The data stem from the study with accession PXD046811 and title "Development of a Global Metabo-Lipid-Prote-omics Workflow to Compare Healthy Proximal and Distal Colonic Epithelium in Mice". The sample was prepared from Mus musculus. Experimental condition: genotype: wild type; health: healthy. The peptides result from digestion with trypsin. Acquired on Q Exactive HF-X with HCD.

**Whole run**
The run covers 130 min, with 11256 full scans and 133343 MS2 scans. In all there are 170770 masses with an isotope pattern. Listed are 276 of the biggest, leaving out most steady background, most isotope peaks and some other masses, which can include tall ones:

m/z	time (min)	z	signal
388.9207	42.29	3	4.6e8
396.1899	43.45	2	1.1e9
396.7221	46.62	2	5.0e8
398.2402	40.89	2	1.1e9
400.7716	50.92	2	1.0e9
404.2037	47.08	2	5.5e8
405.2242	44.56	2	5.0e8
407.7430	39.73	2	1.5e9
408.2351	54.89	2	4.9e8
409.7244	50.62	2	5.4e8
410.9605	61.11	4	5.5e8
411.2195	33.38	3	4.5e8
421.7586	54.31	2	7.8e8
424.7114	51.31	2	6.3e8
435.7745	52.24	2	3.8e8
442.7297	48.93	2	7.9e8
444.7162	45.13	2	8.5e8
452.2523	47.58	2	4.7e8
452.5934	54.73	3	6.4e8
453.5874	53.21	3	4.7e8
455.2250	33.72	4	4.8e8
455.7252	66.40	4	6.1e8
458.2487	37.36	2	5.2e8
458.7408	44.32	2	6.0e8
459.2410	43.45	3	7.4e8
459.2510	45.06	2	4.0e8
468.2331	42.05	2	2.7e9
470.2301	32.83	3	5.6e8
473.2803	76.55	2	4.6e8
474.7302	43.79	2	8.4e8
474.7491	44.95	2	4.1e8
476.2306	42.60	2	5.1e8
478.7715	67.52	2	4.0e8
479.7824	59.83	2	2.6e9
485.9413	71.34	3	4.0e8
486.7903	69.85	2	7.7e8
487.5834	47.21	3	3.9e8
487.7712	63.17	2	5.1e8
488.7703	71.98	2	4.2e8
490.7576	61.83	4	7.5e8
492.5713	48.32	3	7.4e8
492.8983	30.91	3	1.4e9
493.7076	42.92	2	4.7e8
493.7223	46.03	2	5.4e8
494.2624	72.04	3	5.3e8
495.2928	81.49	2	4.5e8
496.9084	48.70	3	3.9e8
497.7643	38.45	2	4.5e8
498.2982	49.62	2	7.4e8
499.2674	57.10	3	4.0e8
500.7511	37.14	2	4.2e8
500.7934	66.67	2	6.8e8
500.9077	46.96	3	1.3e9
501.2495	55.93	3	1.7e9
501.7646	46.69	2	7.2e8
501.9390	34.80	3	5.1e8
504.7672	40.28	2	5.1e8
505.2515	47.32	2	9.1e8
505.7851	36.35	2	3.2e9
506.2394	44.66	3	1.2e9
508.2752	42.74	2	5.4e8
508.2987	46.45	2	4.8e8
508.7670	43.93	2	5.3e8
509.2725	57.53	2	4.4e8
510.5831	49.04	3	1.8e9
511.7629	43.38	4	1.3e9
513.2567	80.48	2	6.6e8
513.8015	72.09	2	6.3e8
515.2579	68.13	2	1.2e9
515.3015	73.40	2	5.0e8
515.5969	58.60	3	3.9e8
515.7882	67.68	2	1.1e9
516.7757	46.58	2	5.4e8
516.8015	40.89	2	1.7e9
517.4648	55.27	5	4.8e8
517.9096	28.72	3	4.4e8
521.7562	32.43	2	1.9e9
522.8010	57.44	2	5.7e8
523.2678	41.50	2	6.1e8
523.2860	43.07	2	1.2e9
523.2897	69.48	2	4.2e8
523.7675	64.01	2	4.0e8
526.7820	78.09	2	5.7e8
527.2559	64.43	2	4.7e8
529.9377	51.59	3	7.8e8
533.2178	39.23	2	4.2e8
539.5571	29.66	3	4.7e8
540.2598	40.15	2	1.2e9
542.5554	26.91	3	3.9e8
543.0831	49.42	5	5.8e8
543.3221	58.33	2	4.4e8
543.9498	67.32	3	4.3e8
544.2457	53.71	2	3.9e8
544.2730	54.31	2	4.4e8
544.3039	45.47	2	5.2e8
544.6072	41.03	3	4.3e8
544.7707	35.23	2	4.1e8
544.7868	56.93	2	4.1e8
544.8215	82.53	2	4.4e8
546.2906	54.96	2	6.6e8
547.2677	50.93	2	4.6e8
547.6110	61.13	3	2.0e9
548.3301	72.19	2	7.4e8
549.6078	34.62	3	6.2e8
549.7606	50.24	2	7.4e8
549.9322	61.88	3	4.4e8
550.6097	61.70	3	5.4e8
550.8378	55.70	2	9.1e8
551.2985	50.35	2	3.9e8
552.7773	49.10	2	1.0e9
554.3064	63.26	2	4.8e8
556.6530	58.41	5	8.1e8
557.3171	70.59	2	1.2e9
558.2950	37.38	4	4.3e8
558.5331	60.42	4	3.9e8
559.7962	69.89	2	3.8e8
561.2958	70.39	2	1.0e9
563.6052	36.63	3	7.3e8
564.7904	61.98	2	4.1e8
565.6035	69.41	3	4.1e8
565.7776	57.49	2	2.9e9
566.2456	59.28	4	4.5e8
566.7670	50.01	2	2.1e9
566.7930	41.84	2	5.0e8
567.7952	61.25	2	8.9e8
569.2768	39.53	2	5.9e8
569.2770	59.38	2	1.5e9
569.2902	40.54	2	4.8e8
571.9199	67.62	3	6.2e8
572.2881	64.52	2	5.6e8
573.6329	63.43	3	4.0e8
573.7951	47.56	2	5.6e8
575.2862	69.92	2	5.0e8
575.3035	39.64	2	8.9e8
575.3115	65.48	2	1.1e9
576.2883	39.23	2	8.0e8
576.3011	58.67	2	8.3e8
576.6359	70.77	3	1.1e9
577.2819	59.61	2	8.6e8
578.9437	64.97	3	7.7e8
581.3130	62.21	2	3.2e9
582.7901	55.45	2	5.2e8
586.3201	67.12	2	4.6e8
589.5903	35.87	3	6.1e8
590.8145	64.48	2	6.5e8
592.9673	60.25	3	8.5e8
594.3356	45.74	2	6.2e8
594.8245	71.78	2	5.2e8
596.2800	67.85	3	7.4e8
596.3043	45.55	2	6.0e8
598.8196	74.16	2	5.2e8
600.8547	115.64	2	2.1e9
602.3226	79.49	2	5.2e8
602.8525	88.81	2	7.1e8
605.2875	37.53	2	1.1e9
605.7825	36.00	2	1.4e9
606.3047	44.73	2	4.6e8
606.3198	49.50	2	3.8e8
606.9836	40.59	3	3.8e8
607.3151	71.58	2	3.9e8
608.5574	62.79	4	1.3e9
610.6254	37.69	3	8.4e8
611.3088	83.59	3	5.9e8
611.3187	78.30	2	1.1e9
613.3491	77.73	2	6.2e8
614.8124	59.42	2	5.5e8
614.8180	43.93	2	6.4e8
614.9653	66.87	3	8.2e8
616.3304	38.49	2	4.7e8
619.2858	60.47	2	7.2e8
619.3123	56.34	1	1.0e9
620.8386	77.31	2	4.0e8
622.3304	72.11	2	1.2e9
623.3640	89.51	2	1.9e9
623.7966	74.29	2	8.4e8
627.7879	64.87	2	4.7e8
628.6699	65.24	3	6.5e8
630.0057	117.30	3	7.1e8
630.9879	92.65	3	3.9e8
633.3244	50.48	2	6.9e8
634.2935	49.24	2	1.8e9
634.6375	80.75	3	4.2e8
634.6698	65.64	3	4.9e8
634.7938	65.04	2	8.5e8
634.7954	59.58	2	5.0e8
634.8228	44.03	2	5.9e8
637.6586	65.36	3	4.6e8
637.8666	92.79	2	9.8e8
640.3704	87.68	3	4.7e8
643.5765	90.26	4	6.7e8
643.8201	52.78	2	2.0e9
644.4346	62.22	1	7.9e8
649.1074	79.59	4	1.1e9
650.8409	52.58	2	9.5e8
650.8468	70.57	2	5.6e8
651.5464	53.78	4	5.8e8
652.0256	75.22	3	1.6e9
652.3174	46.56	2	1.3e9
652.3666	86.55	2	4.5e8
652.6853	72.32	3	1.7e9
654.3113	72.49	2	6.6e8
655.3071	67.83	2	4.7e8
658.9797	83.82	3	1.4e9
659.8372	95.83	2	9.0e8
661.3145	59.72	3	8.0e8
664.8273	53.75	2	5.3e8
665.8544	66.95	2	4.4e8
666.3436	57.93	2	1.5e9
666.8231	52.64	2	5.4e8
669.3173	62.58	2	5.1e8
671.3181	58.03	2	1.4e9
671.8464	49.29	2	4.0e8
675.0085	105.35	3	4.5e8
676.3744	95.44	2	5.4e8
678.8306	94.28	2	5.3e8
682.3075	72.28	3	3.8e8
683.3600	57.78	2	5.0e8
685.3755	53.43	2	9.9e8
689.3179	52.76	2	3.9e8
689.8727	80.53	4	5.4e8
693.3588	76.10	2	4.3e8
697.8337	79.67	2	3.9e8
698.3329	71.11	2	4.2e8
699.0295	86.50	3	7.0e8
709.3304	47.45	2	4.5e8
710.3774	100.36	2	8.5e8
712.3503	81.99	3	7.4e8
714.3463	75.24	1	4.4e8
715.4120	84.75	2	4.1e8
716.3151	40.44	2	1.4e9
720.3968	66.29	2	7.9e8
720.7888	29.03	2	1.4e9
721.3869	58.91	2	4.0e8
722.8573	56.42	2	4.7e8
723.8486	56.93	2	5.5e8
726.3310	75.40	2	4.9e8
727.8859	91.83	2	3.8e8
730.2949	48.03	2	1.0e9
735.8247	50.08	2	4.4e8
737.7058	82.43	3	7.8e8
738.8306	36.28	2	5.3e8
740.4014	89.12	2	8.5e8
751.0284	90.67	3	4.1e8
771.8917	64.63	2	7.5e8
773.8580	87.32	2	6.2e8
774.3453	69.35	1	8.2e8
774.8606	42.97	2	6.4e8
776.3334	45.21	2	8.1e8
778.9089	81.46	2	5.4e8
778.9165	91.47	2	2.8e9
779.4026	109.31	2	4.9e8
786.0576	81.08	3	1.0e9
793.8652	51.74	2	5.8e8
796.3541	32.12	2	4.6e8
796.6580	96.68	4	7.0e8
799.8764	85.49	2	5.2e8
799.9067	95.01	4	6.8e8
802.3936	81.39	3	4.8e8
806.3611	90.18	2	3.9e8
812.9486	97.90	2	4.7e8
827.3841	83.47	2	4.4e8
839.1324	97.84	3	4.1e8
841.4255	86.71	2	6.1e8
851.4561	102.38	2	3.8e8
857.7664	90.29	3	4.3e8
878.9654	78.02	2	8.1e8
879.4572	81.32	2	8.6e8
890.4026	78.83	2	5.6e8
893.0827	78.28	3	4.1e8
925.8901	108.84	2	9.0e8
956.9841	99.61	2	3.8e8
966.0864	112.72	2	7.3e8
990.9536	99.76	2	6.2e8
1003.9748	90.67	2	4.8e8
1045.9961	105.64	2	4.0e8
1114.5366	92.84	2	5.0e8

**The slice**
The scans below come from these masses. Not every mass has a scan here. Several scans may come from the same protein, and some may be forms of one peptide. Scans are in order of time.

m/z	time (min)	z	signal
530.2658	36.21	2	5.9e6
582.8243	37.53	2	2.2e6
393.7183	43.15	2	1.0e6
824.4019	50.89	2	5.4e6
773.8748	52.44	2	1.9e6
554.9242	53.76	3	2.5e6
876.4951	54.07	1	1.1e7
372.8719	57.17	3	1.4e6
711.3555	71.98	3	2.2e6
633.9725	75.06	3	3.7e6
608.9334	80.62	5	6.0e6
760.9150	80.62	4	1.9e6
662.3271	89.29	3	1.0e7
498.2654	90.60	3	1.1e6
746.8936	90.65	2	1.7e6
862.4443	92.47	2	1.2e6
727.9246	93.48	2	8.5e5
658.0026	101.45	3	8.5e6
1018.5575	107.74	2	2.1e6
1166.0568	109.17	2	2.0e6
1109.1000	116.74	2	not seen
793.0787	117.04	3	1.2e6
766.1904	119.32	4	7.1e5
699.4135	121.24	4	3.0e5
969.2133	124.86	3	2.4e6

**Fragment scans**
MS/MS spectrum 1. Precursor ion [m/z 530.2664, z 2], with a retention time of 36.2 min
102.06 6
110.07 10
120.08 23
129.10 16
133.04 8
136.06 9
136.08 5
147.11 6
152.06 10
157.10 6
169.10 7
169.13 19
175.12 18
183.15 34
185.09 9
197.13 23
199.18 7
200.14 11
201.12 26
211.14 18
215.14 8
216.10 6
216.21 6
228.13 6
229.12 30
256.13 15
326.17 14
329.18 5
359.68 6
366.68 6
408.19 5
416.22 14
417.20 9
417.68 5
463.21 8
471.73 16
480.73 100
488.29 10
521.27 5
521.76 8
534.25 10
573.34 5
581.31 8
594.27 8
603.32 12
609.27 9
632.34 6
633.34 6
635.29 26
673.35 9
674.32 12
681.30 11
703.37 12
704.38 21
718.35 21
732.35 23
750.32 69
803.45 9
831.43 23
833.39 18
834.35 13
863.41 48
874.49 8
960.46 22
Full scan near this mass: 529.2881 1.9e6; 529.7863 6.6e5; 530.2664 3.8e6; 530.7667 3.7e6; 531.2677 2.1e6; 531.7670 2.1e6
Best match: VPLDTAC(+57.02)QR
Reliability: almost certain
Alternative assignments: none in contention
Protein: Epiplakin (Eppk1, Q8R0W0)
Assigned peaks:
- 175.12: y(1)
- 463.21: y(3)
- 534.25: y(4)
- 635.29: y(5)
- 750.32: y(6)
- 863.41: y(7)
- 960.46: y(8)
- 480.73: y(8)^2
- 197.13: b(2)
- 471.73: y(8)-H2O^2
- 169.13: a(2)
- 521.27: prec-H2O^2
- 326.17: internal PLD
- 133.04: imm(C(cam))

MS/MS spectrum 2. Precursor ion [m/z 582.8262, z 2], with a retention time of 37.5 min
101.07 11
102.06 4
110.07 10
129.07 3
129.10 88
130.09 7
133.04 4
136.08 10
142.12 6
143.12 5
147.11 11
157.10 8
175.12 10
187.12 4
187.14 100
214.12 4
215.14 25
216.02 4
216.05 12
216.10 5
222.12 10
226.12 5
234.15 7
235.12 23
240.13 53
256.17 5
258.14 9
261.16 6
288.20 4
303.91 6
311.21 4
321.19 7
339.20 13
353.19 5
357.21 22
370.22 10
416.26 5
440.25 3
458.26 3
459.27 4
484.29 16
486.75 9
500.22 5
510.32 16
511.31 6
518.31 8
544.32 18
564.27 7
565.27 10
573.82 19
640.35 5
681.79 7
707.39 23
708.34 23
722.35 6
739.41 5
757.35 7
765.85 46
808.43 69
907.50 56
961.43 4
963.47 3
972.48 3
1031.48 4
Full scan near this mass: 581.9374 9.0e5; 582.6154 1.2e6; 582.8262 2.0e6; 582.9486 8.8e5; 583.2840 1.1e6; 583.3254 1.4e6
Best match: EKVTYQQLR
Reliability: highly likely
Alternative assignments: none in contention
Protein: Epiplakin (Eppk1, Q8R0W0)
Assigned peaks:
- 175.12: y(1)
- 288.20: y(2)
- 416.26: y(3)
- 544.32: y(4)
- 707.39: y(5)
- 808.43: y(6)
- 907.50: y(7)
- 518.31: y(8)^2
- 258.14: b(2)
- 357.21: b(3)
- 458.26: b(4)
- 240.13: b(2)-H2O
- 339.20: b(3)-H2O
- 440.25: b(4)-H2O
- 102.06: a(1)
- 573.82: prec-H2O^2
- 101.07: imm(Q)
- 136.08: imm(Y)

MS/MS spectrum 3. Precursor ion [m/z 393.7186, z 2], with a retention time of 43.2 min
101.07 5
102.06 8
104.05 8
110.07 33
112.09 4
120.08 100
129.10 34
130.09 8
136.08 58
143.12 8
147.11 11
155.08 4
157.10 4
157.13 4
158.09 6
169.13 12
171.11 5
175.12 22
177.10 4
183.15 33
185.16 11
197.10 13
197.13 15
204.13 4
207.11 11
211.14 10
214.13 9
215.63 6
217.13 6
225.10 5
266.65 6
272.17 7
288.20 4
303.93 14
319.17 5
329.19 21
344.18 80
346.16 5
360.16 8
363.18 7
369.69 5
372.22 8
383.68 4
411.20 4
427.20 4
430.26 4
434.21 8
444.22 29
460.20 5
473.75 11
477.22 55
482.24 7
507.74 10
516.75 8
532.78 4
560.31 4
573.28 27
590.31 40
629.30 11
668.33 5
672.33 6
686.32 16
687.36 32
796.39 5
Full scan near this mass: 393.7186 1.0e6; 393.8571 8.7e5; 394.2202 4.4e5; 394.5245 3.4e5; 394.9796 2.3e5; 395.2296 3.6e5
Best match: VPINMGR
Reliability: almost certain
Alternative assignments: none in contention
Protein: Epiplakin (Eppk1, Q8R0W0)
Assigned peaks:
- 175.12: y(1)
- 363.18: y(3)
- 477.22: y(4)
- 590.31: y(5)
- 687.36: y(6)
- 344.18: y(6)^2
- 197.13: b(2)
- 158.09: y(1)-NH3
- 214.13: y(2)-H2O
- 460.20: y(4)-NH3
- 573.28: y(5)-NH3
- 169.13: a(2)
- 104.05: imm(M)
- 112.09: imm(R-NH3)

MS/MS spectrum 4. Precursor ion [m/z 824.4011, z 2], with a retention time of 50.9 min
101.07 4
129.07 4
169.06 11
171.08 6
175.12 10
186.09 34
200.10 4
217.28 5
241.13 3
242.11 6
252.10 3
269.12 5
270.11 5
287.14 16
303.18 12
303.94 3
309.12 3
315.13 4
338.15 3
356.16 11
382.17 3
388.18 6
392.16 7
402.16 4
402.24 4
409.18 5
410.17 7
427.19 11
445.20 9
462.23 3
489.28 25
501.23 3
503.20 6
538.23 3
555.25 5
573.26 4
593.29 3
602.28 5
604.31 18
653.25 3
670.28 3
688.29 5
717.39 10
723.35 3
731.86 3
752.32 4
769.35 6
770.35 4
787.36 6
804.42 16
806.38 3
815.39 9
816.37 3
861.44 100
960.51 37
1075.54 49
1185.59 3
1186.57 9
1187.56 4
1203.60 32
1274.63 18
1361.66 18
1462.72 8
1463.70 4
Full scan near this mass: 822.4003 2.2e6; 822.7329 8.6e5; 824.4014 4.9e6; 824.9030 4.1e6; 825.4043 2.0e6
Best match: GQTSAQDVGSLDSVQR
Reliability: almost certain
Alternative assignments: none in contention
Protein: Epiplakin (Eppk1, Q8R0W0)
Assigned peaks:
- 175.12: y(1)
- 303.18: y(2)
- 402.24: y(3)
- 489.28: y(4)
- 604.31: y(5)
- 717.39: y(6)
- 804.42: y(7)
- 861.44: y(8)
- 960.51: y(9)
- 1075.54: y(10)
- 1203.60: y(11)
- 1274.63: y(12)
- 1361.66: y(13)
- 1462.72: y(14)
- 731.86: y(14)^2
- 186.09: b(2)
- 287.14: b(3)
- 445.20: b(5)
- 573.26: b(6)
- 688.29: b(7)
- 787.36: b(8)
- 1185.59: y(11)-H2O
- 1186.57: y(11)-NH3
- 593.29: y(11)-H2O^2
- 723.35: y(14)-NH3^2
- 169.06: b(2)-NH3
- 269.12: b(3)-H2O
- 270.11: b(3)-NH3
- 356.16: b(4)-H2O
- 427.19: b(5)-H2O
- 555.25: b(6)-H2O
- 670.28: b(7)-H2O
- 769.35: b(8)-H2O
- 815.39: prec-H2O^2
- 200.10: internal AQ
- 315.13: internal AQD
- 388.18: internal QTSA
- 402.16: internal SAQD
- 101.07: imm(Q)

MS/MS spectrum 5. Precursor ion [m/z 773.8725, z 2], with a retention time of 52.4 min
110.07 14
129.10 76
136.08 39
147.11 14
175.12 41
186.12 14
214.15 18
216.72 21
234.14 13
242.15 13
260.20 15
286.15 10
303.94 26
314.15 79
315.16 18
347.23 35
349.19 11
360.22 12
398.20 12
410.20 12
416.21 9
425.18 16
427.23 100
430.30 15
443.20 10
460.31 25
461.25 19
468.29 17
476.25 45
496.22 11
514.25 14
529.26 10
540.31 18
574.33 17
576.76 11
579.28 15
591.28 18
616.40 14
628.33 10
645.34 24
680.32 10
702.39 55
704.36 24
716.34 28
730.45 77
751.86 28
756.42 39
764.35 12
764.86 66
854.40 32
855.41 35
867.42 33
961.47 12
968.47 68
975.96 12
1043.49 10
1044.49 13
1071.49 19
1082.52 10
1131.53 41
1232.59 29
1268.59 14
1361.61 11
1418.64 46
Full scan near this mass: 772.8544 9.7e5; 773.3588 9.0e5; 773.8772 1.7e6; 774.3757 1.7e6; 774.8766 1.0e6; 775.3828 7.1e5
Best match: KGETYTYIDEATR
Reliability: almost certain
Alternative assignments: none in contention
Protein: Epiplakin (Eppk1, Q8R0W0)
Assigned peaks:
- 175.12: y(1)
- 476.25: y(4)
- 591.28: y(5)
- 704.36: y(6)
- 867.42: y(7)
- 968.47: y(8)
- 1131.53: y(9)
- 1232.59: y(10)
- 1361.61: y(11)
- 1418.64: y(12)
- 186.12: b(2)
- 315.16: b(3)
- 416.21: b(4)
- 579.28: b(5)
- 680.32: b(6)
- 1071.49: b(9)
- 398.20: b(4)-H2O
- 764.86: prec-H2O^2
- 136.08: imm(Y)

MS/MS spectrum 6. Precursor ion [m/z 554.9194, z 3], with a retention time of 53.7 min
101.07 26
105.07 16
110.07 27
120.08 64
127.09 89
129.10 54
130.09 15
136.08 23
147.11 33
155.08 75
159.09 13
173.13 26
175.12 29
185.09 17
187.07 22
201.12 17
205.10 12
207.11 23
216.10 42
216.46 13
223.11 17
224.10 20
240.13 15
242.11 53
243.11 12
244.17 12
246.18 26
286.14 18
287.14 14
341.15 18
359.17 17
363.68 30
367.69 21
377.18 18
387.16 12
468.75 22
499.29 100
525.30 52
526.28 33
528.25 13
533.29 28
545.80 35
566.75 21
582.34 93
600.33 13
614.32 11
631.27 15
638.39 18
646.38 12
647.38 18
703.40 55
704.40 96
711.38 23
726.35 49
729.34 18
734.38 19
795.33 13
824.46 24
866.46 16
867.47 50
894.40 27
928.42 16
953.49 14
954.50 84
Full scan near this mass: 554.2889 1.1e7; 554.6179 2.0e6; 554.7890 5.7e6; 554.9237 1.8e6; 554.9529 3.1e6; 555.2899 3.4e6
Best match: LSQAMGFSDPTTHDR
Reliability: highly likely
Alternative assignments: none in contention
Protein: Epiplakin (Eppk1, Q8R0W0)
Assigned peaks:
- 175.12: y(1)
- 528.25: y(4)
- 726.35: y(6)
- 363.68: y(6)^2
- 928.42: y(8)
- 566.75: y(10)^2
- 201.12: b(2)
- 173.13: a(2)
- 101.07: imm(Q)
- 110.07: imm(H)
- 120.08: imm(F)
Looks chimeric with: GPSYGLSAEVK [z=2] - y(1) 147.11, b(2) 155.08, b(3) 242.11, y(2) 246.18, y(5) 533.29, y(6) 646.38, y(7) 703.40, y(8) 866.46, y(9) 953.49

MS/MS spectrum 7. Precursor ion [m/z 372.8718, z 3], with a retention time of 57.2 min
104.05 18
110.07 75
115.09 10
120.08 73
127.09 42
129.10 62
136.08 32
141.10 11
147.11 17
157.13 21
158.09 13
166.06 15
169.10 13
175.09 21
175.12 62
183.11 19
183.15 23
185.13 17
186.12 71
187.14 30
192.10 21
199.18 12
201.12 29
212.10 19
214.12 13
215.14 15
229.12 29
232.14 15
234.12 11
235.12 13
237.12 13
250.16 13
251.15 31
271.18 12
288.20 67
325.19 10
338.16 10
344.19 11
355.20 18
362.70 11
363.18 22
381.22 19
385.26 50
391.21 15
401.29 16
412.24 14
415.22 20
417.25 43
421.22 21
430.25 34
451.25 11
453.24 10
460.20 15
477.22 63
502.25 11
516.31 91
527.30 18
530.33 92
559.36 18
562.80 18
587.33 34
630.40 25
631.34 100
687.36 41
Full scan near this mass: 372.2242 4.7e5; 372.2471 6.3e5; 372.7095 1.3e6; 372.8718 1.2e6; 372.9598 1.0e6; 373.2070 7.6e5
Against scan 3, this peptide measures about 330.17 Da heavier. Shared peaks include that scan's y(1), y(3), y(4), y(6) and y(6)^2. Shifted by that mass: scan 3's b(2) to 527.30 (b(5) here).
Best match: AMKVPINMGR
Reliability: almost certain
Alternative assignments: none in contention
Protein: Epiplakin (Eppk1, Q8R0W0)
Assigned peaks:
- 175.12: y(1)
- 232.14: y(2)
- 363.18: y(3)
- 477.22: y(4)
- 687.36: y(6)
- 344.19: y(6)^2
- 430.25: b(4)
- 527.30: b(5)
- 158.09: y(1)-NH3
- 460.20: y(4)-NH3
- 412.24: b(4)-H2O
- 175.09: a(2)
- 104.05: imm(M)

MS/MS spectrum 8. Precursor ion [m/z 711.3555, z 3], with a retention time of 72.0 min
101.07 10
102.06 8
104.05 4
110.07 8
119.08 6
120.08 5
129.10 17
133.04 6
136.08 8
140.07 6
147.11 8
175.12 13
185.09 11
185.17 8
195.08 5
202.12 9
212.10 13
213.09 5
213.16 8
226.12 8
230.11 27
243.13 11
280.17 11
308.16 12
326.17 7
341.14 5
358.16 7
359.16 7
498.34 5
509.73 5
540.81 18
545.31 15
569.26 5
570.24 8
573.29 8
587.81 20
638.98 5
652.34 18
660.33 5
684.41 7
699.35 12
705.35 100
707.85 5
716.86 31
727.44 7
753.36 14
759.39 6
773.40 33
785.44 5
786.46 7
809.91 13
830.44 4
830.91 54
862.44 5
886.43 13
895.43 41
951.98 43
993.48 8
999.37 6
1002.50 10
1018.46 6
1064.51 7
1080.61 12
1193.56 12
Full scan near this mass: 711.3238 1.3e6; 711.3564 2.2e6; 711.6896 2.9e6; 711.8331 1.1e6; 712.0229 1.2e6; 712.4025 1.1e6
Best match: QTLEDLEEGRTTVDQIER
Reliability: almost certain
Alternative assignments: none in contention
Protein: Epiplakin (Eppk1, Q8R0W0)
Assigned peaks:
- 175.12: y(1)
- 545.31: y(4)
- 660.33: y(5)
- 587.81: y(10)^2
- 652.34: y(11)^2
- 716.86: y(12)^2
- 773.40: y(13)^2
- 830.91: y(14)^2
- 895.43: y(15)^2
- 951.98: y(16)^2
- 1002.50: y(17)^2
- 230.11: b(2)
- 707.85: y(12)-H2O^2
- 886.43: y(15)-H2O^2
- 212.10: b(2)-H2O
- 213.09: b(2)-NH3
- 326.17: b(3)-NH3
- 569.26: b(5)-H2O
- 570.24: b(5)-NH3
- 101.07: a(1)
- 202.12: a(2)
- 705.35: prec-H2O^3
- 243.13: internal LE
- 358.16: internal LED
- 102.06: imm(E)

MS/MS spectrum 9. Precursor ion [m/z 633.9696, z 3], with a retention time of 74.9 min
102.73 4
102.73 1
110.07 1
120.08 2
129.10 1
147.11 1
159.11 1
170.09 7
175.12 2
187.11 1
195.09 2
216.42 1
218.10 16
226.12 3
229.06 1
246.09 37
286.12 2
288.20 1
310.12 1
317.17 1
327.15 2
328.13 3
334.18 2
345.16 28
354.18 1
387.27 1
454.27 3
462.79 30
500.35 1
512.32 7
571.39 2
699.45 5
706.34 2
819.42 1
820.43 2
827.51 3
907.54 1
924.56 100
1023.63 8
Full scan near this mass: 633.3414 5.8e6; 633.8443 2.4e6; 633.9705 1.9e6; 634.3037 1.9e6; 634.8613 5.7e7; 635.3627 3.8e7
Best match: GHTSYAQLLEHC(+57.02)LQDK
Reliability: about even
Alternative assignments: M(+15.99)DDEEETYRLWKIR (less likely)
More than one sequence is compatible with the scan.
Protein: Epiplakin (Eppk1, Q8R0W0), if the peptide is right
Assigned peaks, assuming the first:
- 147.11: y(1)
- 195.09: b(2)
- 129.10: y(1)-H2O
- 110.07: imm(H)
Looks chimeric with: NMVPQQALVIR [z=2] - y(1) 175.12, b(2) 246.09, y(2) 288.20, b(3) 345.16, y(3) 387.27, y(4) 500.35, y(5) 571.39, y(6) 699.45, y(7) 827.51, y(8) 924.56, y(9) 1023.63

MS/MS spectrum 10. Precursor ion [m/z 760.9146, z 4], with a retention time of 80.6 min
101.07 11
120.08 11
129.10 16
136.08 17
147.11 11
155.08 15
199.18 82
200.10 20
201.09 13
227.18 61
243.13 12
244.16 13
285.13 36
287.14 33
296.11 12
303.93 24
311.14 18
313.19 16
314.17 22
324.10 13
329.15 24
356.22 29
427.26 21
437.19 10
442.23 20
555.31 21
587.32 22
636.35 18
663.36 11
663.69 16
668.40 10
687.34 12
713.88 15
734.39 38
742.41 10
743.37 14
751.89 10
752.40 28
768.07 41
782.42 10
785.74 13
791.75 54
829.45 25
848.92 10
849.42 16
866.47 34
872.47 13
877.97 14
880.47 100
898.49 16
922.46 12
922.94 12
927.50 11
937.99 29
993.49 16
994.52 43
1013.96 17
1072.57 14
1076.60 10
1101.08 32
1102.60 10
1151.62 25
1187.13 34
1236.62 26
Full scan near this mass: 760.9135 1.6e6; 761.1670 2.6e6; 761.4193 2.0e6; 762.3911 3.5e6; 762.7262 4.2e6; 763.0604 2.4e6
Best match: LLEAQIATGGVIDPVHSHRVPVDVAYQR
Reliability: almost certain
Alternative assignments: none in contention
Protein: Epiplakin (Eppk1, Q8R0W0)
Assigned peaks:
- 636.35: y(5)
- 713.88: y(12)^2
- 782.42: y(13)^2
- 880.47: y(15)^2
- 587.32: y(15)^3
- 937.99: y(16)^2
- 994.52: y(17)^2
- 663.36: y(17)^3
- 1072.57: y(19)^2
- 1101.08: y(20)^2
- 734.39: y(20)^3
- 1151.62: y(21)^2
- 768.07: y(21)^3
- 1187.13: y(22)^2
- 791.75: y(22)^3
- 829.45: y(23)^3
- 227.18: b(2)
- 356.22: b(3)
- 427.26: b(4)
- 555.31: b(5)
- 668.40: b(6)
- 199.18: a(2)
- 200.10: internal AQ
- 201.09: internal EA
- 243.13: internal LE
- 287.14: internal ATGG
- 311.14: internal EAQ-H2O
- 313.19: internal AQI
- 314.17: internal LEA
- 329.15: internal EAQ
- 442.23: internal LEAQ
- 101.07: imm(Q)
- 136.08: imm(Y)
- 663.69: y(17)^3 isotope

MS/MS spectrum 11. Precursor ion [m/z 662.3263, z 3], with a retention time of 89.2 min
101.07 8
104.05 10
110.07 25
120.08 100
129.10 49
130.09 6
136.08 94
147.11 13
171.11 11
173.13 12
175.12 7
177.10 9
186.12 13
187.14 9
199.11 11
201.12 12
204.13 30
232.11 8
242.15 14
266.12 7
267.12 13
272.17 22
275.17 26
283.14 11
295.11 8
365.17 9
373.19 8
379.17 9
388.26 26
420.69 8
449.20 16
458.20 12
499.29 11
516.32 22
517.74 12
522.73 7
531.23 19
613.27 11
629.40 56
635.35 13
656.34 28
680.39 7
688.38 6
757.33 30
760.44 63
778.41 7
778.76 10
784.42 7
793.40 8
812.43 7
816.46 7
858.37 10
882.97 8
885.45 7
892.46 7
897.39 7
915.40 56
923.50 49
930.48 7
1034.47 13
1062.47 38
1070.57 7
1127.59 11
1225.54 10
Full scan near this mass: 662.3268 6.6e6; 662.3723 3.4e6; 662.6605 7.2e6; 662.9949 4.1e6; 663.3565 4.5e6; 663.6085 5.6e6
Best match: C(+57.02)VRDPETGFYMLQLAGK
Reliability: almost certain
Alternative assignments: none in contention
Protein: Epiplakin (Eppk1, Q8R0W0)
Assigned peaks:
- 147.11: y(1)
- 204.13: y(2)
- 275.17: y(3)
- 388.26: y(4)
- 516.32: y(5)
- 629.40: y(6)
- 760.44: y(7)
- 923.50: y(8)
- 1070.57: y(9)
- 1127.59: y(10)
- 531.23: b(4)
- 266.12: b(4)^2
- 757.33: b(6)
- 379.17: b(6)^2
- 858.37: b(7)
- 915.40: b(8)
- 458.20: b(8)^2
- 1062.47: b(9)
- 1225.54: b(10)
- 613.27: b(10)^2
- 129.10: y(1)-H2O
- 130.09: y(1)-NH3
- 186.12: y(2)-H2O
- 499.29: y(5)-NH3
- 420.69: b(7)-H2O^2
- 897.39: b(8)-H2O
- 449.20: b(8)-H2O^2
- 522.73: b(9)-H2O^2
- 232.11: a(2)
- 1034.47: a(9)
- 242.15: internal LQ
- 267.12: internal YM-CO
- 295.11: internal YM
- 373.19: internal MLQ
- 101.07: imm(Q)
- 104.05: imm(M)
- 120.08: imm(F)
- 136.08: imm(Y)

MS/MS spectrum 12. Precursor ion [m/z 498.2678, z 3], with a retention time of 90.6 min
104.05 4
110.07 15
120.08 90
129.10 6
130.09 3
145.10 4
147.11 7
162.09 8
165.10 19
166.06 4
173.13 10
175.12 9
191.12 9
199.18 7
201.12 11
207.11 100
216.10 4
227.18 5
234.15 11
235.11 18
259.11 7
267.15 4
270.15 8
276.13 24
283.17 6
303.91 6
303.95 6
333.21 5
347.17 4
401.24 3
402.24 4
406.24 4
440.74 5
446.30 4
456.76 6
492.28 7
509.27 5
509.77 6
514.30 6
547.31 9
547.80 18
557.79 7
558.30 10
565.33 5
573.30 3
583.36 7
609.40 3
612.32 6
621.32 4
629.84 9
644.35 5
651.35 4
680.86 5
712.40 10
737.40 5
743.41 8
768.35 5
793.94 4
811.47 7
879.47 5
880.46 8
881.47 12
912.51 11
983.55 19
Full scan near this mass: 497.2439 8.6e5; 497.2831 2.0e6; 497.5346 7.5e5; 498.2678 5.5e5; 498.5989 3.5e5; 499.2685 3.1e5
Best match: SFFQATVEHLVSK
Reliability: highly likely
Alternative assignments: none in contention
Protein: Epiplakin (Eppk1, Q8R0W0)
Assigned peaks:
- 147.11: y(1)
- 234.15: y(2)
- 333.21: y(3)
- 446.30: y(4)
- 583.36: y(5)
- 712.40: y(6)
- 811.47: y(7)
- 406.24: y(7)^2
- 912.51: y(8)
- 456.76: y(8)^2
- 983.55: y(9)
- 492.28: y(9)^2
- 629.84: y(11)^2
- 235.11: b(2)
- 129.10: y(1)-H2O
- 130.09: y(1)-NH3
- 547.31: y(10)-H2O^2
- 547.80: y(10)-NH3^2
- 621.32: b(11)-H2O^2
- 207.11: a(2)
- 173.13: internal TV-CO
- 201.12: internal TV
- 276.13: internal FQ
- 347.17: internal FQA
- 110.07: imm(H)
- 120.08: imm(F)

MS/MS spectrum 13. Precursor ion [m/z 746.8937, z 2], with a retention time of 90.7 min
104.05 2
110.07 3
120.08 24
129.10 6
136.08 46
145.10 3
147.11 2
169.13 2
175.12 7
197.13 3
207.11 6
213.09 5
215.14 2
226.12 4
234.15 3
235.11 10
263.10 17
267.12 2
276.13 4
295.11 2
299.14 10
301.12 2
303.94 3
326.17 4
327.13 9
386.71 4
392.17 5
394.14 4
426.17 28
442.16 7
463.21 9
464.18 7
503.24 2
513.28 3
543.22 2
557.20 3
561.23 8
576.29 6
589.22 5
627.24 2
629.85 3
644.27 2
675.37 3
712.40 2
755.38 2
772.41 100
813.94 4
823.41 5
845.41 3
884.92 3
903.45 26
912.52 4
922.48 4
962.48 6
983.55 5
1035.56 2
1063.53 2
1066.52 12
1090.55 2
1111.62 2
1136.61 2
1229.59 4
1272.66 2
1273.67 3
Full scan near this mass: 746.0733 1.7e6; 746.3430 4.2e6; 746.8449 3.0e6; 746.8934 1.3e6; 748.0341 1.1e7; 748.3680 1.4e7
The same neutral mass as scan 12, in a different charge state and at about the same time. Shared peaks include scan 12's b(2), y(1), y(2), y(6), y(8), y(9) and y(11)^2.
Best match: SFFQATVEHLVSK
Reliability: highly likely
Alternative assignments: none in contention
Protein: Epiplakin (Eppk1, Q8R0W0)
Assigned peaks:
- 147.11: y(1)
- 234.15: y(2)
- 712.40: y(6)
- 912.52: y(8)
- 983.55: y(9)
- 1111.62: y(10)
- 629.85: y(11)^2
- 235.11: b(2)
- 129.10: y(1)-H2O
- 207.11: a(2)
- 110.07: imm(H)
- 120.08: imm(F)
Looks chimeric with: FDYYMPVIAGC(+57.02)R [z=2] - y(1) 175.12, b(2) 263.10, y(3) 392.17, b(3) 426.17, y(4) 463.21, y(5) 576.29, y(7) 772.41, y(8) 903.45, y(9) 1066.52, y(10) 1229.59

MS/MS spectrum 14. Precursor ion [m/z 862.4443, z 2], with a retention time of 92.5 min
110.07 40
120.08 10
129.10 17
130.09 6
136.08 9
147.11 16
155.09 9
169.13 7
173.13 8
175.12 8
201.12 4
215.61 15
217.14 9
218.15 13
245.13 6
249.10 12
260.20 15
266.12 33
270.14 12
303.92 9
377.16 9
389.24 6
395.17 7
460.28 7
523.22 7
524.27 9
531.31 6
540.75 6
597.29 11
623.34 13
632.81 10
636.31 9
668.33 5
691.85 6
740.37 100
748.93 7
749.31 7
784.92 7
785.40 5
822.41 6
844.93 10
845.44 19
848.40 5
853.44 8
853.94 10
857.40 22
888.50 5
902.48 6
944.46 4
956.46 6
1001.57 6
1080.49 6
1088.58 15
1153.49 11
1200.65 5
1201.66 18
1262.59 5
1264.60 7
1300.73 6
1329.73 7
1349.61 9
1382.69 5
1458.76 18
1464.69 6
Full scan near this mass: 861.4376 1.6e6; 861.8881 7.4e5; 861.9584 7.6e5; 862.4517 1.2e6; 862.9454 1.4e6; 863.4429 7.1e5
Best match: HQEGALSVEELAAELK
Reliability: almost certain
Alternative assignments: none in contention
Protein: Epiplakin (Eppk1, Q8R0W0)
Assigned peaks:
- 147.11: y(1)
- 260.20: y(2)
- 389.24: y(3)
- 460.28: y(4)
- 531.31: y(5)
- 902.48: y(8)
- 1088.58: y(10)
- 1201.66: y(11)
- 1329.73: y(13)
- 1458.76: y(14)
- 266.12: b(2)
- 395.17: b(3)
- 523.22: b(5)
- 636.31: b(6)
- 822.41: b(8)
- 1080.49: b(10)
- 540.75: b(10)^2
- 597.29: b(11)^2
- 1264.60: b(12)
- 632.81: b(12)^2
- 668.33: b(13)^2
- 1464.69: b(14)
- 129.10: y(1)-H2O
- 130.09: y(1)-NH3
- 784.92: y(15)-H2O^2
- 785.40: y(15)-NH3^2
- 249.10: b(2)-NH3
- 377.16: b(3)-H2O
- 853.44: prec-H2O^2
- 853.94: prec-NH3^2
- 173.13: internal LS-CO
- 201.12: internal LS
- 110.07: imm(H)

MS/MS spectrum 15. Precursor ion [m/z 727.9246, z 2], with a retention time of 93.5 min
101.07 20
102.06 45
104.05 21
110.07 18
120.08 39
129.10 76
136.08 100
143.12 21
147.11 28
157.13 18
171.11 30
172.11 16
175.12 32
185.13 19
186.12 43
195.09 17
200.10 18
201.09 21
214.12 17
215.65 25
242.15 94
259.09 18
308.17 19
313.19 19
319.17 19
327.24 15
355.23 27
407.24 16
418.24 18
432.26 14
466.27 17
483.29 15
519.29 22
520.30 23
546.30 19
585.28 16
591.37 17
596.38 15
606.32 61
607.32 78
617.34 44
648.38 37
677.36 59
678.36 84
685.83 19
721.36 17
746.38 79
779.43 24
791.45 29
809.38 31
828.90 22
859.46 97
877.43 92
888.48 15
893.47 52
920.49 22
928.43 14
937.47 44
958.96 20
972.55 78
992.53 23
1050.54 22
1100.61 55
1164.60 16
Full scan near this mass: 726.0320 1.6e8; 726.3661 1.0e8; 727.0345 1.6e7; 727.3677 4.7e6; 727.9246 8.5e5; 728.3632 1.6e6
Best match: GIALQLLEAQAATR
Reliability: highly likely
Alternative assignments: none in contention
Protein: Epiplakin (Eppk1, Q8R0W0)
Assigned peaks:
- 175.12: y(1)
- 418.24: y(4)
- 546.30: y(5)
- 617.34: y(6)
- 746.38: y(7)
- 859.46: y(8)
- 972.55: y(9)
- 1100.61: y(10)
- 171.11: b(2)
- 242.15: b(3)
- 355.23: b(4)
- 483.29: b(5)
- 596.38: b(6)
- 466.27: b(5)-NH3
- 143.12: a(2)
- 327.24: a(4)
- 313.19: internal ALQ
- 101.07: imm(Q)
- 102.06: imm(E)

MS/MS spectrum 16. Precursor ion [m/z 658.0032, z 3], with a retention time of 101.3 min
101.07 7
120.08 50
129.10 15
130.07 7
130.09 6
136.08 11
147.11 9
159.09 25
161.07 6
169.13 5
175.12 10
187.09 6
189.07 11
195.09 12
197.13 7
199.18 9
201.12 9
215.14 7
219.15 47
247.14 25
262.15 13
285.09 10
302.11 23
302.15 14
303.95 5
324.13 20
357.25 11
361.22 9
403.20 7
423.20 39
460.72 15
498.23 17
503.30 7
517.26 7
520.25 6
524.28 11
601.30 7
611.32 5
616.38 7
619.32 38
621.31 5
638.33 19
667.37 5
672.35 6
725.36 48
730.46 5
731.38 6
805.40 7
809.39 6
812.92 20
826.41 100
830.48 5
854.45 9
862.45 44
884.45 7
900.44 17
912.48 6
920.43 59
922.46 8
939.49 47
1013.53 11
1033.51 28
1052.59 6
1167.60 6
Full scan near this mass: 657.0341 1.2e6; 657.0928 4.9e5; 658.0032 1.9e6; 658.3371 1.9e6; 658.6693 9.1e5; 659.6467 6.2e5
Best match: GHEVPVWDILTSNYVSR
Reliability: almost certain
Alternative assignments: none in contention
Protein: Epiplakin (Eppk1, Q8R0W0)
Assigned peaks:
- 175.12: y(1)
- 262.15: y(2)
- 361.22: y(3)
- 524.28: y(4)
- 638.33: y(5)
- 725.36: y(6)
- 826.41: y(7)
- 939.49: y(8)
- 1167.60: y(10)
- 195.09: b(2)
- 324.13: b(3)
- 423.20: b(4)
- 520.25: b(5)
- 619.32: b(6)
- 805.40: b(7)
- 403.20: b(7)^2
- 920.43: b(8)
- 460.72: b(8)^2
- 1033.51: b(9)
- 517.26: b(9)^2
- 809.39: y(7)-NH3
- 922.46: y(8)-NH3
- 169.13: internal VP-CO
- 197.13: internal VP
- 215.14: internal LT
- 302.11: internal WD
- 498.23: internal PVWD
- 611.32: internal PVWDI
- 136.08: imm(Y)
- 159.09: imm(W)

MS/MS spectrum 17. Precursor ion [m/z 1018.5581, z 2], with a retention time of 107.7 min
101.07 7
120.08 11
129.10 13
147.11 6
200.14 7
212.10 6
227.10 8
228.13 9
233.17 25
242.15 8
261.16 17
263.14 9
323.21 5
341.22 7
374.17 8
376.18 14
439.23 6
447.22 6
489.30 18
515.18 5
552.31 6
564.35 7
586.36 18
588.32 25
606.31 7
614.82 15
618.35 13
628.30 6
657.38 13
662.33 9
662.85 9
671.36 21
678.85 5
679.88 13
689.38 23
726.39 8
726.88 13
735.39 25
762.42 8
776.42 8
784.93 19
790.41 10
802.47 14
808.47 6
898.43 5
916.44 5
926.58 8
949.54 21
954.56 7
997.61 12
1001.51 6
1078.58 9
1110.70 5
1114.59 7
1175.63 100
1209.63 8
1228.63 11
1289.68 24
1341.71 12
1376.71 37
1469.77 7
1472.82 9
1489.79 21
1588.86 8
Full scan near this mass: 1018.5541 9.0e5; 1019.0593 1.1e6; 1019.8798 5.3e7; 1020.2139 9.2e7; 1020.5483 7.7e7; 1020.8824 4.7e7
Best match: VYLEGSNYIAGVIAPLTQK
Reliability: highly likely
Alternative assignments: none in contention
Protein: Epiplakin (Eppk1, Q8R0W0)
Assigned peaks:
- 147.11: y(1)
- 489.30: y(4)
- 586.36: y(5)
- 926.58: y(9)
- 997.61: y(10)
- 1110.70: y(11)
- 263.14: b(2)
- 129.10: y(1)-H2O
- 101.07: imm(Q)

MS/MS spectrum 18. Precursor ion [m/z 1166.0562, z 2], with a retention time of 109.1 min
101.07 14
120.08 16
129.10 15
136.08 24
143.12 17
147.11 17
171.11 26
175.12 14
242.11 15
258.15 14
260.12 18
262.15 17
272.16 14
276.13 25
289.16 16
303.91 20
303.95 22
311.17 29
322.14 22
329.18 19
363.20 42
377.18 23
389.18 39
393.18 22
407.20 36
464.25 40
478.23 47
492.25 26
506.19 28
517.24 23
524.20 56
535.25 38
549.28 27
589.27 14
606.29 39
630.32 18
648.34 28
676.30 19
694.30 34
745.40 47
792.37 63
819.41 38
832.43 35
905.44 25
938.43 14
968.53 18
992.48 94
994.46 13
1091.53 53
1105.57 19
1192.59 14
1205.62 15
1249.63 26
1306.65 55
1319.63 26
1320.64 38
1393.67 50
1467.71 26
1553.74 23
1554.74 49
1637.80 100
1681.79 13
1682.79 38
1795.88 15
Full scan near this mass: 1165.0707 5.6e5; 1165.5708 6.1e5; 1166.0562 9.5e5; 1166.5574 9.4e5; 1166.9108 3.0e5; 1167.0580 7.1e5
Best match: AVTGYSDPFSGGSLSLWQAMEK
Reliability: almost certain
Alternative assignments: none in contention
Protein: Epiplakin (Eppk1, Q8R0W0)
Assigned peaks:
- 147.11: y(1)
- 407.20: y(3)
- 478.23: y(4)
- 606.29: y(5)
- 792.37: y(6)
- 905.44: y(7)
- 992.48: y(8)
- 1105.57: y(9)
- 1192.59: y(10)
- 1249.63: y(11)
- 1306.65: y(12)
- 1393.67: y(13)
- 1637.80: y(15)
- 819.41: y(15)^2
- 171.11: b(2)
- 272.16: b(3)
- 329.18: b(4)
- 492.25: b(5)
- 694.30: b(7)
- 938.43: b(9)
- 129.10: y(1)-H2O
- 258.15: y(2)-H2O
- 389.18: y(3)-H2O
- 589.27: y(5)-NH3
- 311.17: b(4)-H2O
- 676.30: b(7)-H2O
- 143.12: a(2)
- 464.25: a(5)
- 322.14: internal TGY
- 101.07: imm(Q)
- 120.08: imm(F)
- 136.08: imm(Y)

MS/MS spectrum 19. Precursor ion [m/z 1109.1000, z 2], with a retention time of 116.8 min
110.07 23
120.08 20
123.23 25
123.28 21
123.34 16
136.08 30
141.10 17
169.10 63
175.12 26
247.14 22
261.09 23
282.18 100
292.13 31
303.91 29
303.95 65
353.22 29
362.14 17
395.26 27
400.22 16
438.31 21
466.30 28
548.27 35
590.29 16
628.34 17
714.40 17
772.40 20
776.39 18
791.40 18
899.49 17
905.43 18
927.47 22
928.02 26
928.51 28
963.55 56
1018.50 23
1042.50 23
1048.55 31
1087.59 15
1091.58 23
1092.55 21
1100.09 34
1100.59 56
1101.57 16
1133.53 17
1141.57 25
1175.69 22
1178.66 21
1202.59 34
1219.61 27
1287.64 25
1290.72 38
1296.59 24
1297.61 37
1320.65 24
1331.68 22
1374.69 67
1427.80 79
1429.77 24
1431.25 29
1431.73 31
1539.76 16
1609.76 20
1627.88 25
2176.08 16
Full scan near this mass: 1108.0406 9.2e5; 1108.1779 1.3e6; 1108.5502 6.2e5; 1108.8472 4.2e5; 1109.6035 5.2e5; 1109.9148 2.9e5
Best match: YQAGGLTVHDVTTTLTSLLAR
Reliability: highly likely
Alternative assignments: none in contention
Protein: Epiplakin (Eppk1, Q8R0W0)
Assigned peaks:
- 175.12: y(1)
- 1175.69: y(11)
- 1290.72: y(12)
- 1427.80: y(13)
- 714.40: y(13)^2
- 1627.88: y(15)
- 899.49: y(17)^2
- 928.02: y(18)^2
- 963.55: y(19)^2
- 292.13: b(2)
- 590.29: b(6)
- 927.47: b(9)
- 1042.50: b(10)
- 1141.57: b(11)
- 772.40: b(8)-H2O
- 1539.76: b(15)-H2O
- 1100.09: prec-H2O^2
- 1100.59: prec-NH3^2
- 110.07: imm(H)
- 136.08: imm(Y)

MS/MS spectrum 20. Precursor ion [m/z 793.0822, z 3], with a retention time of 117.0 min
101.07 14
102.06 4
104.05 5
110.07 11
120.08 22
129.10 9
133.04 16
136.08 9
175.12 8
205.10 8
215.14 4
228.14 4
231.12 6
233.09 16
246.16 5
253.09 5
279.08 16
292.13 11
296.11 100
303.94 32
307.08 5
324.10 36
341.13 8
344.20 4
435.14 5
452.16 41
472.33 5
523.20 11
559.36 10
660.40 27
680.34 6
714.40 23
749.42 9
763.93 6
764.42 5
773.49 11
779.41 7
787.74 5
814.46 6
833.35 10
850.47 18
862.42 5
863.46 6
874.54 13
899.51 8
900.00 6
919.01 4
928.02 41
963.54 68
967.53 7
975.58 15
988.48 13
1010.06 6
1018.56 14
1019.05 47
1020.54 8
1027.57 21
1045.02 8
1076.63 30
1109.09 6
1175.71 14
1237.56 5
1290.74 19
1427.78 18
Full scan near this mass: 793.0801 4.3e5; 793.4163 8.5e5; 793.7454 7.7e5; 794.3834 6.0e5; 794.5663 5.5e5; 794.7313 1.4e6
Relative to scan 19, this peptide measures about 160.04 Da heavier. Shared peaks include scan 19's y(1), y(11), y(12), y(13), y(13)^2, y(17)^2, y(18)^2 and y(19)^2. Shifted by that mass: scan 19's b(2) to 452.16 (b(3) here).
Best match: C(+57.02)YQAGGLTVHDVTTTLTSLLAR
Reliability: almost certain
Alternative assignments: none in contention
Protein: Epiplakin (Eppk1, Q8R0W0)
Assigned peaks:
- 175.12: y(1)
- 246.16: y(2)
- 472.33: y(4)
- 559.36: y(5)
- 660.40: y(6)
- 773.49: y(7)
- 874.54: y(8)
- 975.58: y(9)
- 1076.63: y(10)
- 1175.71: y(11)
- 1290.74: y(12)
- 1427.78: y(13)
- 714.40: y(13)^2
- 763.93: y(14)^2
- 814.46: y(15)^2
- 899.51: y(17)^2
- 928.02: y(18)^2
- 963.54: y(19)^2
- 1027.57: y(20)^2
- 1109.09: y(21)^2
- 324.10: b(2)
- 452.16: b(3)
- 523.20: b(4)
- 919.01: y(18)-H2O^2
- 1018.56: y(20)-H2O^2
- 1019.05: y(20)-NH3^2
- 435.14: b(3)-NH3
- 133.04: a(1)
- 296.11: a(2)
- 215.14: internal LT
- 228.14: internal GGL
- 253.09: internal HD
- 292.13: internal YQ
- 101.07: imm(Q)
- 110.07: imm(H)
- 136.08: imm(Y)

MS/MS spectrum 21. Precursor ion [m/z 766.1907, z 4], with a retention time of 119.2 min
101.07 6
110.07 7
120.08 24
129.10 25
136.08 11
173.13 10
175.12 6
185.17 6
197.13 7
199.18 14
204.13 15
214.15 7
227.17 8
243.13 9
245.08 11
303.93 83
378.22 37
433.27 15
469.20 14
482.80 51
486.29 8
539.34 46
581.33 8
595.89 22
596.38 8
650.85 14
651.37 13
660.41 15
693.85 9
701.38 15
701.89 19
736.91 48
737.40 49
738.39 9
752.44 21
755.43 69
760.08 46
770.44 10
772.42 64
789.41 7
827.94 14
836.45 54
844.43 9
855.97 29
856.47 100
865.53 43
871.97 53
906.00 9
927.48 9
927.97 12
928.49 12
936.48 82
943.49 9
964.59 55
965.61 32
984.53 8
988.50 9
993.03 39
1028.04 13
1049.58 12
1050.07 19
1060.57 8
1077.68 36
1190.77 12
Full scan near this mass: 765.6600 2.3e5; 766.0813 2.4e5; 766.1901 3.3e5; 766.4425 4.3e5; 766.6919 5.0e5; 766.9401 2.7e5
Best match: GVLRPGTALVLLEAQAATGFIIDPVNNRR
Reliability: highly likely
Alternative assignments: none in contention
Protein: Epiplakin (Eppk1, Q8R0W0)
Assigned peaks:
- 175.12: y(1)
- 755.43: y(6)
- 378.22: y(6)^2
- 650.85: y(11)^2
- 701.38: y(12)^2
- 736.91: y(13)^2
- 772.42: y(14)^2
- 836.45: y(15)^2
- 871.97: y(16)^2
- 936.48: y(17)^2
- 993.03: y(18)^2
- 1049.58: y(19)^2
- 752.44: b(8)
- 865.53: b(9)
- 433.27: b(9)^2
- 964.59: b(10)
- 482.80: b(10)^2
- 1077.68: b(11)
- 539.34: b(11)^2
- 1190.77: b(12)
- 595.89: b(12)^2
- 660.41: b(13)^2
- 738.39: y(6)-NH3
- 827.94: y(15)-NH3^2
- 927.48: y(17)-H2O^2
- 927.97: y(17)-NH3^2
- 984.53: y(18)-NH3^2
- 129.10: a(2)
- 197.13: internal PV
- 199.18: internal LL-CO
- 227.17: internal LL
- 243.13: internal LE
- 101.07: imm(Q)
- 120.08: imm(F)
- 701.89: y(12)^2 isotope
- 737.40: y(13)^2 isotope

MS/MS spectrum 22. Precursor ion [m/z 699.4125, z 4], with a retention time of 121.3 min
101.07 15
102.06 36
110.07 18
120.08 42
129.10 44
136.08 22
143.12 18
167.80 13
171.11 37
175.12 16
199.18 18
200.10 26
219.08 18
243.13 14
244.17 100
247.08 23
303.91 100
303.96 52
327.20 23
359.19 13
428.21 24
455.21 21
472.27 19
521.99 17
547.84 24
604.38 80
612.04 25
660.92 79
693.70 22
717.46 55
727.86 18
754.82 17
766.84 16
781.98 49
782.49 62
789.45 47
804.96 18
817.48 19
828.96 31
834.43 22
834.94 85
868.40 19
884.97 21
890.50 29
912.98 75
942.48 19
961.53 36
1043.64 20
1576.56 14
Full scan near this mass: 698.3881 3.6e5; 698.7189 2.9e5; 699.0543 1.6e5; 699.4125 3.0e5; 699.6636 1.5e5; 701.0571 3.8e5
Best match: SKGLLRPGTALILLEAQAATGFIIDPK as its M+1 isotope
Reliability: highly likely
Alternative assignments: none in contention
Protein: Epiplakin (Eppk1, Q8R0W0)
Assigned peaks:
- 244.17: y(2)
- 359.19: y(3)
- 472.27: y(4)
- 789.45: y(7)
- 890.50: y(8)
- 961.53: y(9)
- 547.84: b(11)^2
- 604.38: b(12)^2
- 660.92: b(13)^2
- 717.46: b(14)^2
- 781.98: b(15)^2
- 817.48: b(16)^2
- 129.10: y(1)-H2O
- 101.07: imm(Q)
- 102.06: imm(E)
- 120.08: imm(F)

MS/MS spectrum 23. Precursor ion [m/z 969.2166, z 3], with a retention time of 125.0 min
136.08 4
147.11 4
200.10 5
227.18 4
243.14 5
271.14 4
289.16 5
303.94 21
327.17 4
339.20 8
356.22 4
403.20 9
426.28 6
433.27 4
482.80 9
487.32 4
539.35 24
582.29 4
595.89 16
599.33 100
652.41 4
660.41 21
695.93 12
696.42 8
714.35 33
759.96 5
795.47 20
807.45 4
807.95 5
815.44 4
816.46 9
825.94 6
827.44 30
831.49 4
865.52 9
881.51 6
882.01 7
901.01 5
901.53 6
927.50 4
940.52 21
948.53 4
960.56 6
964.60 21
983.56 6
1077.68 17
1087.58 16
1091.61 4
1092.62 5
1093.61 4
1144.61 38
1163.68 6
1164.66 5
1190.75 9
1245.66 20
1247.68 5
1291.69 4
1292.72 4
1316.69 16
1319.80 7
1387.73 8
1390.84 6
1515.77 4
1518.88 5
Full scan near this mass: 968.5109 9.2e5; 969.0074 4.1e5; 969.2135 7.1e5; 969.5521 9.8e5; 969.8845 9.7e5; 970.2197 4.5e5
Against scan 21, this peptide measures about 156.11 Da lighter. Recurring here: that scan's b(9)^2, b(10), b(10)^2, b(11), b(11)^2, b(12), b(12)^2 and b(13)^2. Shifted by that mass: scan 21's y(6) to 599.33 (y(5) here).
Best match: GVLRPGTALVLLEAQAATGFIIDPVNNR
Reliability: almost certain
Alternative assignments: none in contention
Protein: Epiplakin (Eppk1, Q8R0W0)
Assigned peaks:
- 289.16: y(2)
- 403.20: y(3)
- 599.33: y(5)
- 714.35: y(6)
- 827.44: y(7)
- 940.52: y(8)
- 1087.58: y(9)
- 1144.61: y(10)
- 1245.66: y(11)
- 1316.69: y(12)
- 1387.73: y(13)
- 1515.77: y(14)
- 426.28: b(4)
- 865.52: b(9)
- 433.27: b(9)^2
- 964.60: b(10)
- 482.80: b(10)^2
- 1077.68: b(11)
- 539.35: b(11)^2
- 1190.75: b(12)
- 595.89: b(12)^2
- 1319.80: b(13)
- 660.41: b(13)^2
- 1390.84: b(14)
- 695.93: b(14)^2
- 1518.88: b(15)
- 759.96: b(15)^2
- 795.47: b(16)^2
- 881.51: b(18)^2
- 983.56: b(20)^2
- 582.29: y(5)-NH3
- 901.01: b(19)-H2O^2
- 200.10: internal AQ
- 227.18: internal LL
- 243.14: internal LE
- 271.14: internal AQA
- 356.22: internal LLE
- 882.01: b(18)^2 isotope

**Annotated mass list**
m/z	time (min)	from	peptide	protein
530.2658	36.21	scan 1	VPLDTAC(+57.02)QR	Eppk1
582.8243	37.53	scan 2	EKVTYQQLR	Eppk1
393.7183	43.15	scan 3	VPINMGR	Eppk1
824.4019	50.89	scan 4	GQTSAQDVGSLDSVQR	Eppk1
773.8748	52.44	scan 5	KGETYTYIDEATR	Eppk1
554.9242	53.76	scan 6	LSQAMGFSDPTTHDR	Eppk1
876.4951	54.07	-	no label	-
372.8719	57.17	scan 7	AMKVPINMGR	Eppk1
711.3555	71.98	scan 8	QTLEDLEEGRTTVDQIER	Eppk1
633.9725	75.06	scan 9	GHTSYAQLLEHC(+57.02)LQDK (uncertain)	Eppk1, if the peptide is right
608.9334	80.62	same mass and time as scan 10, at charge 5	LLEAQIATGGVIDPVHSHRVPVDVAYQR	Eppk1
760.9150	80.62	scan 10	LLEAQIATGGVIDPVHSHRVPVDVAYQR	Eppk1
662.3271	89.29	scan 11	C(+57.02)VRDPETGFYMLQLAGK	Eppk1
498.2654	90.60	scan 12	SFFQATVEHLVSK	Eppk1
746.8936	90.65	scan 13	SFFQATVEHLVSK	Eppk1
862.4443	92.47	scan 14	HQEGALSVEELAAELK	Eppk1
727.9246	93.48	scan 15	GIALQLLEAQAATR	Eppk1
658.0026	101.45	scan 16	GHEVPVWDILTSNYVSR	Eppk1
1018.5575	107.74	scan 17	VYLEGSNYIAGVIAPLTQK	Eppk1
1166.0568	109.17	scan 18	AVTGYSDPFSGGSLSLWQAMEK	Eppk1
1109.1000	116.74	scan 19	YQAGGLTVHDVTTTLTSLLAR	Eppk1
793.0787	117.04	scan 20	C(+57.02)YQAGGLTVHDVTTTLTSLLAR	Eppk1
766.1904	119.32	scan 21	GVLRPGTALVLLEAQAATGFIIDPVNNRR	Eppk1
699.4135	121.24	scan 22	SKGLLRPGTALILLEAQAATGFIIDPK as its M+1 isotope	Eppk1
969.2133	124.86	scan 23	GVLRPGTALVLLEAQAATGFIIDPVNNR	Eppk1

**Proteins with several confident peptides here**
- Scans 1, 2, 3, 4, 5, 6, 7, 8, 10, 11, 12, 13, 14, 15, 16, 17, 18, 19, 20, 21, 22 and 23: 21 peptides of Epiplakin (Eppk1, Q8R0W0). These scans cover residues 307-333, 439-453, 539-554, 597-612, 639-665, 727-754, 1331-1352, 1418-1426, 1460-1469, 1770-1782, 1899-1917, 2033-2041, 2203-2220, 2260-2288, 2412-2428, 2482-2503 and 2531-2547 of its 6548 residues. Scan 9 may belong here too.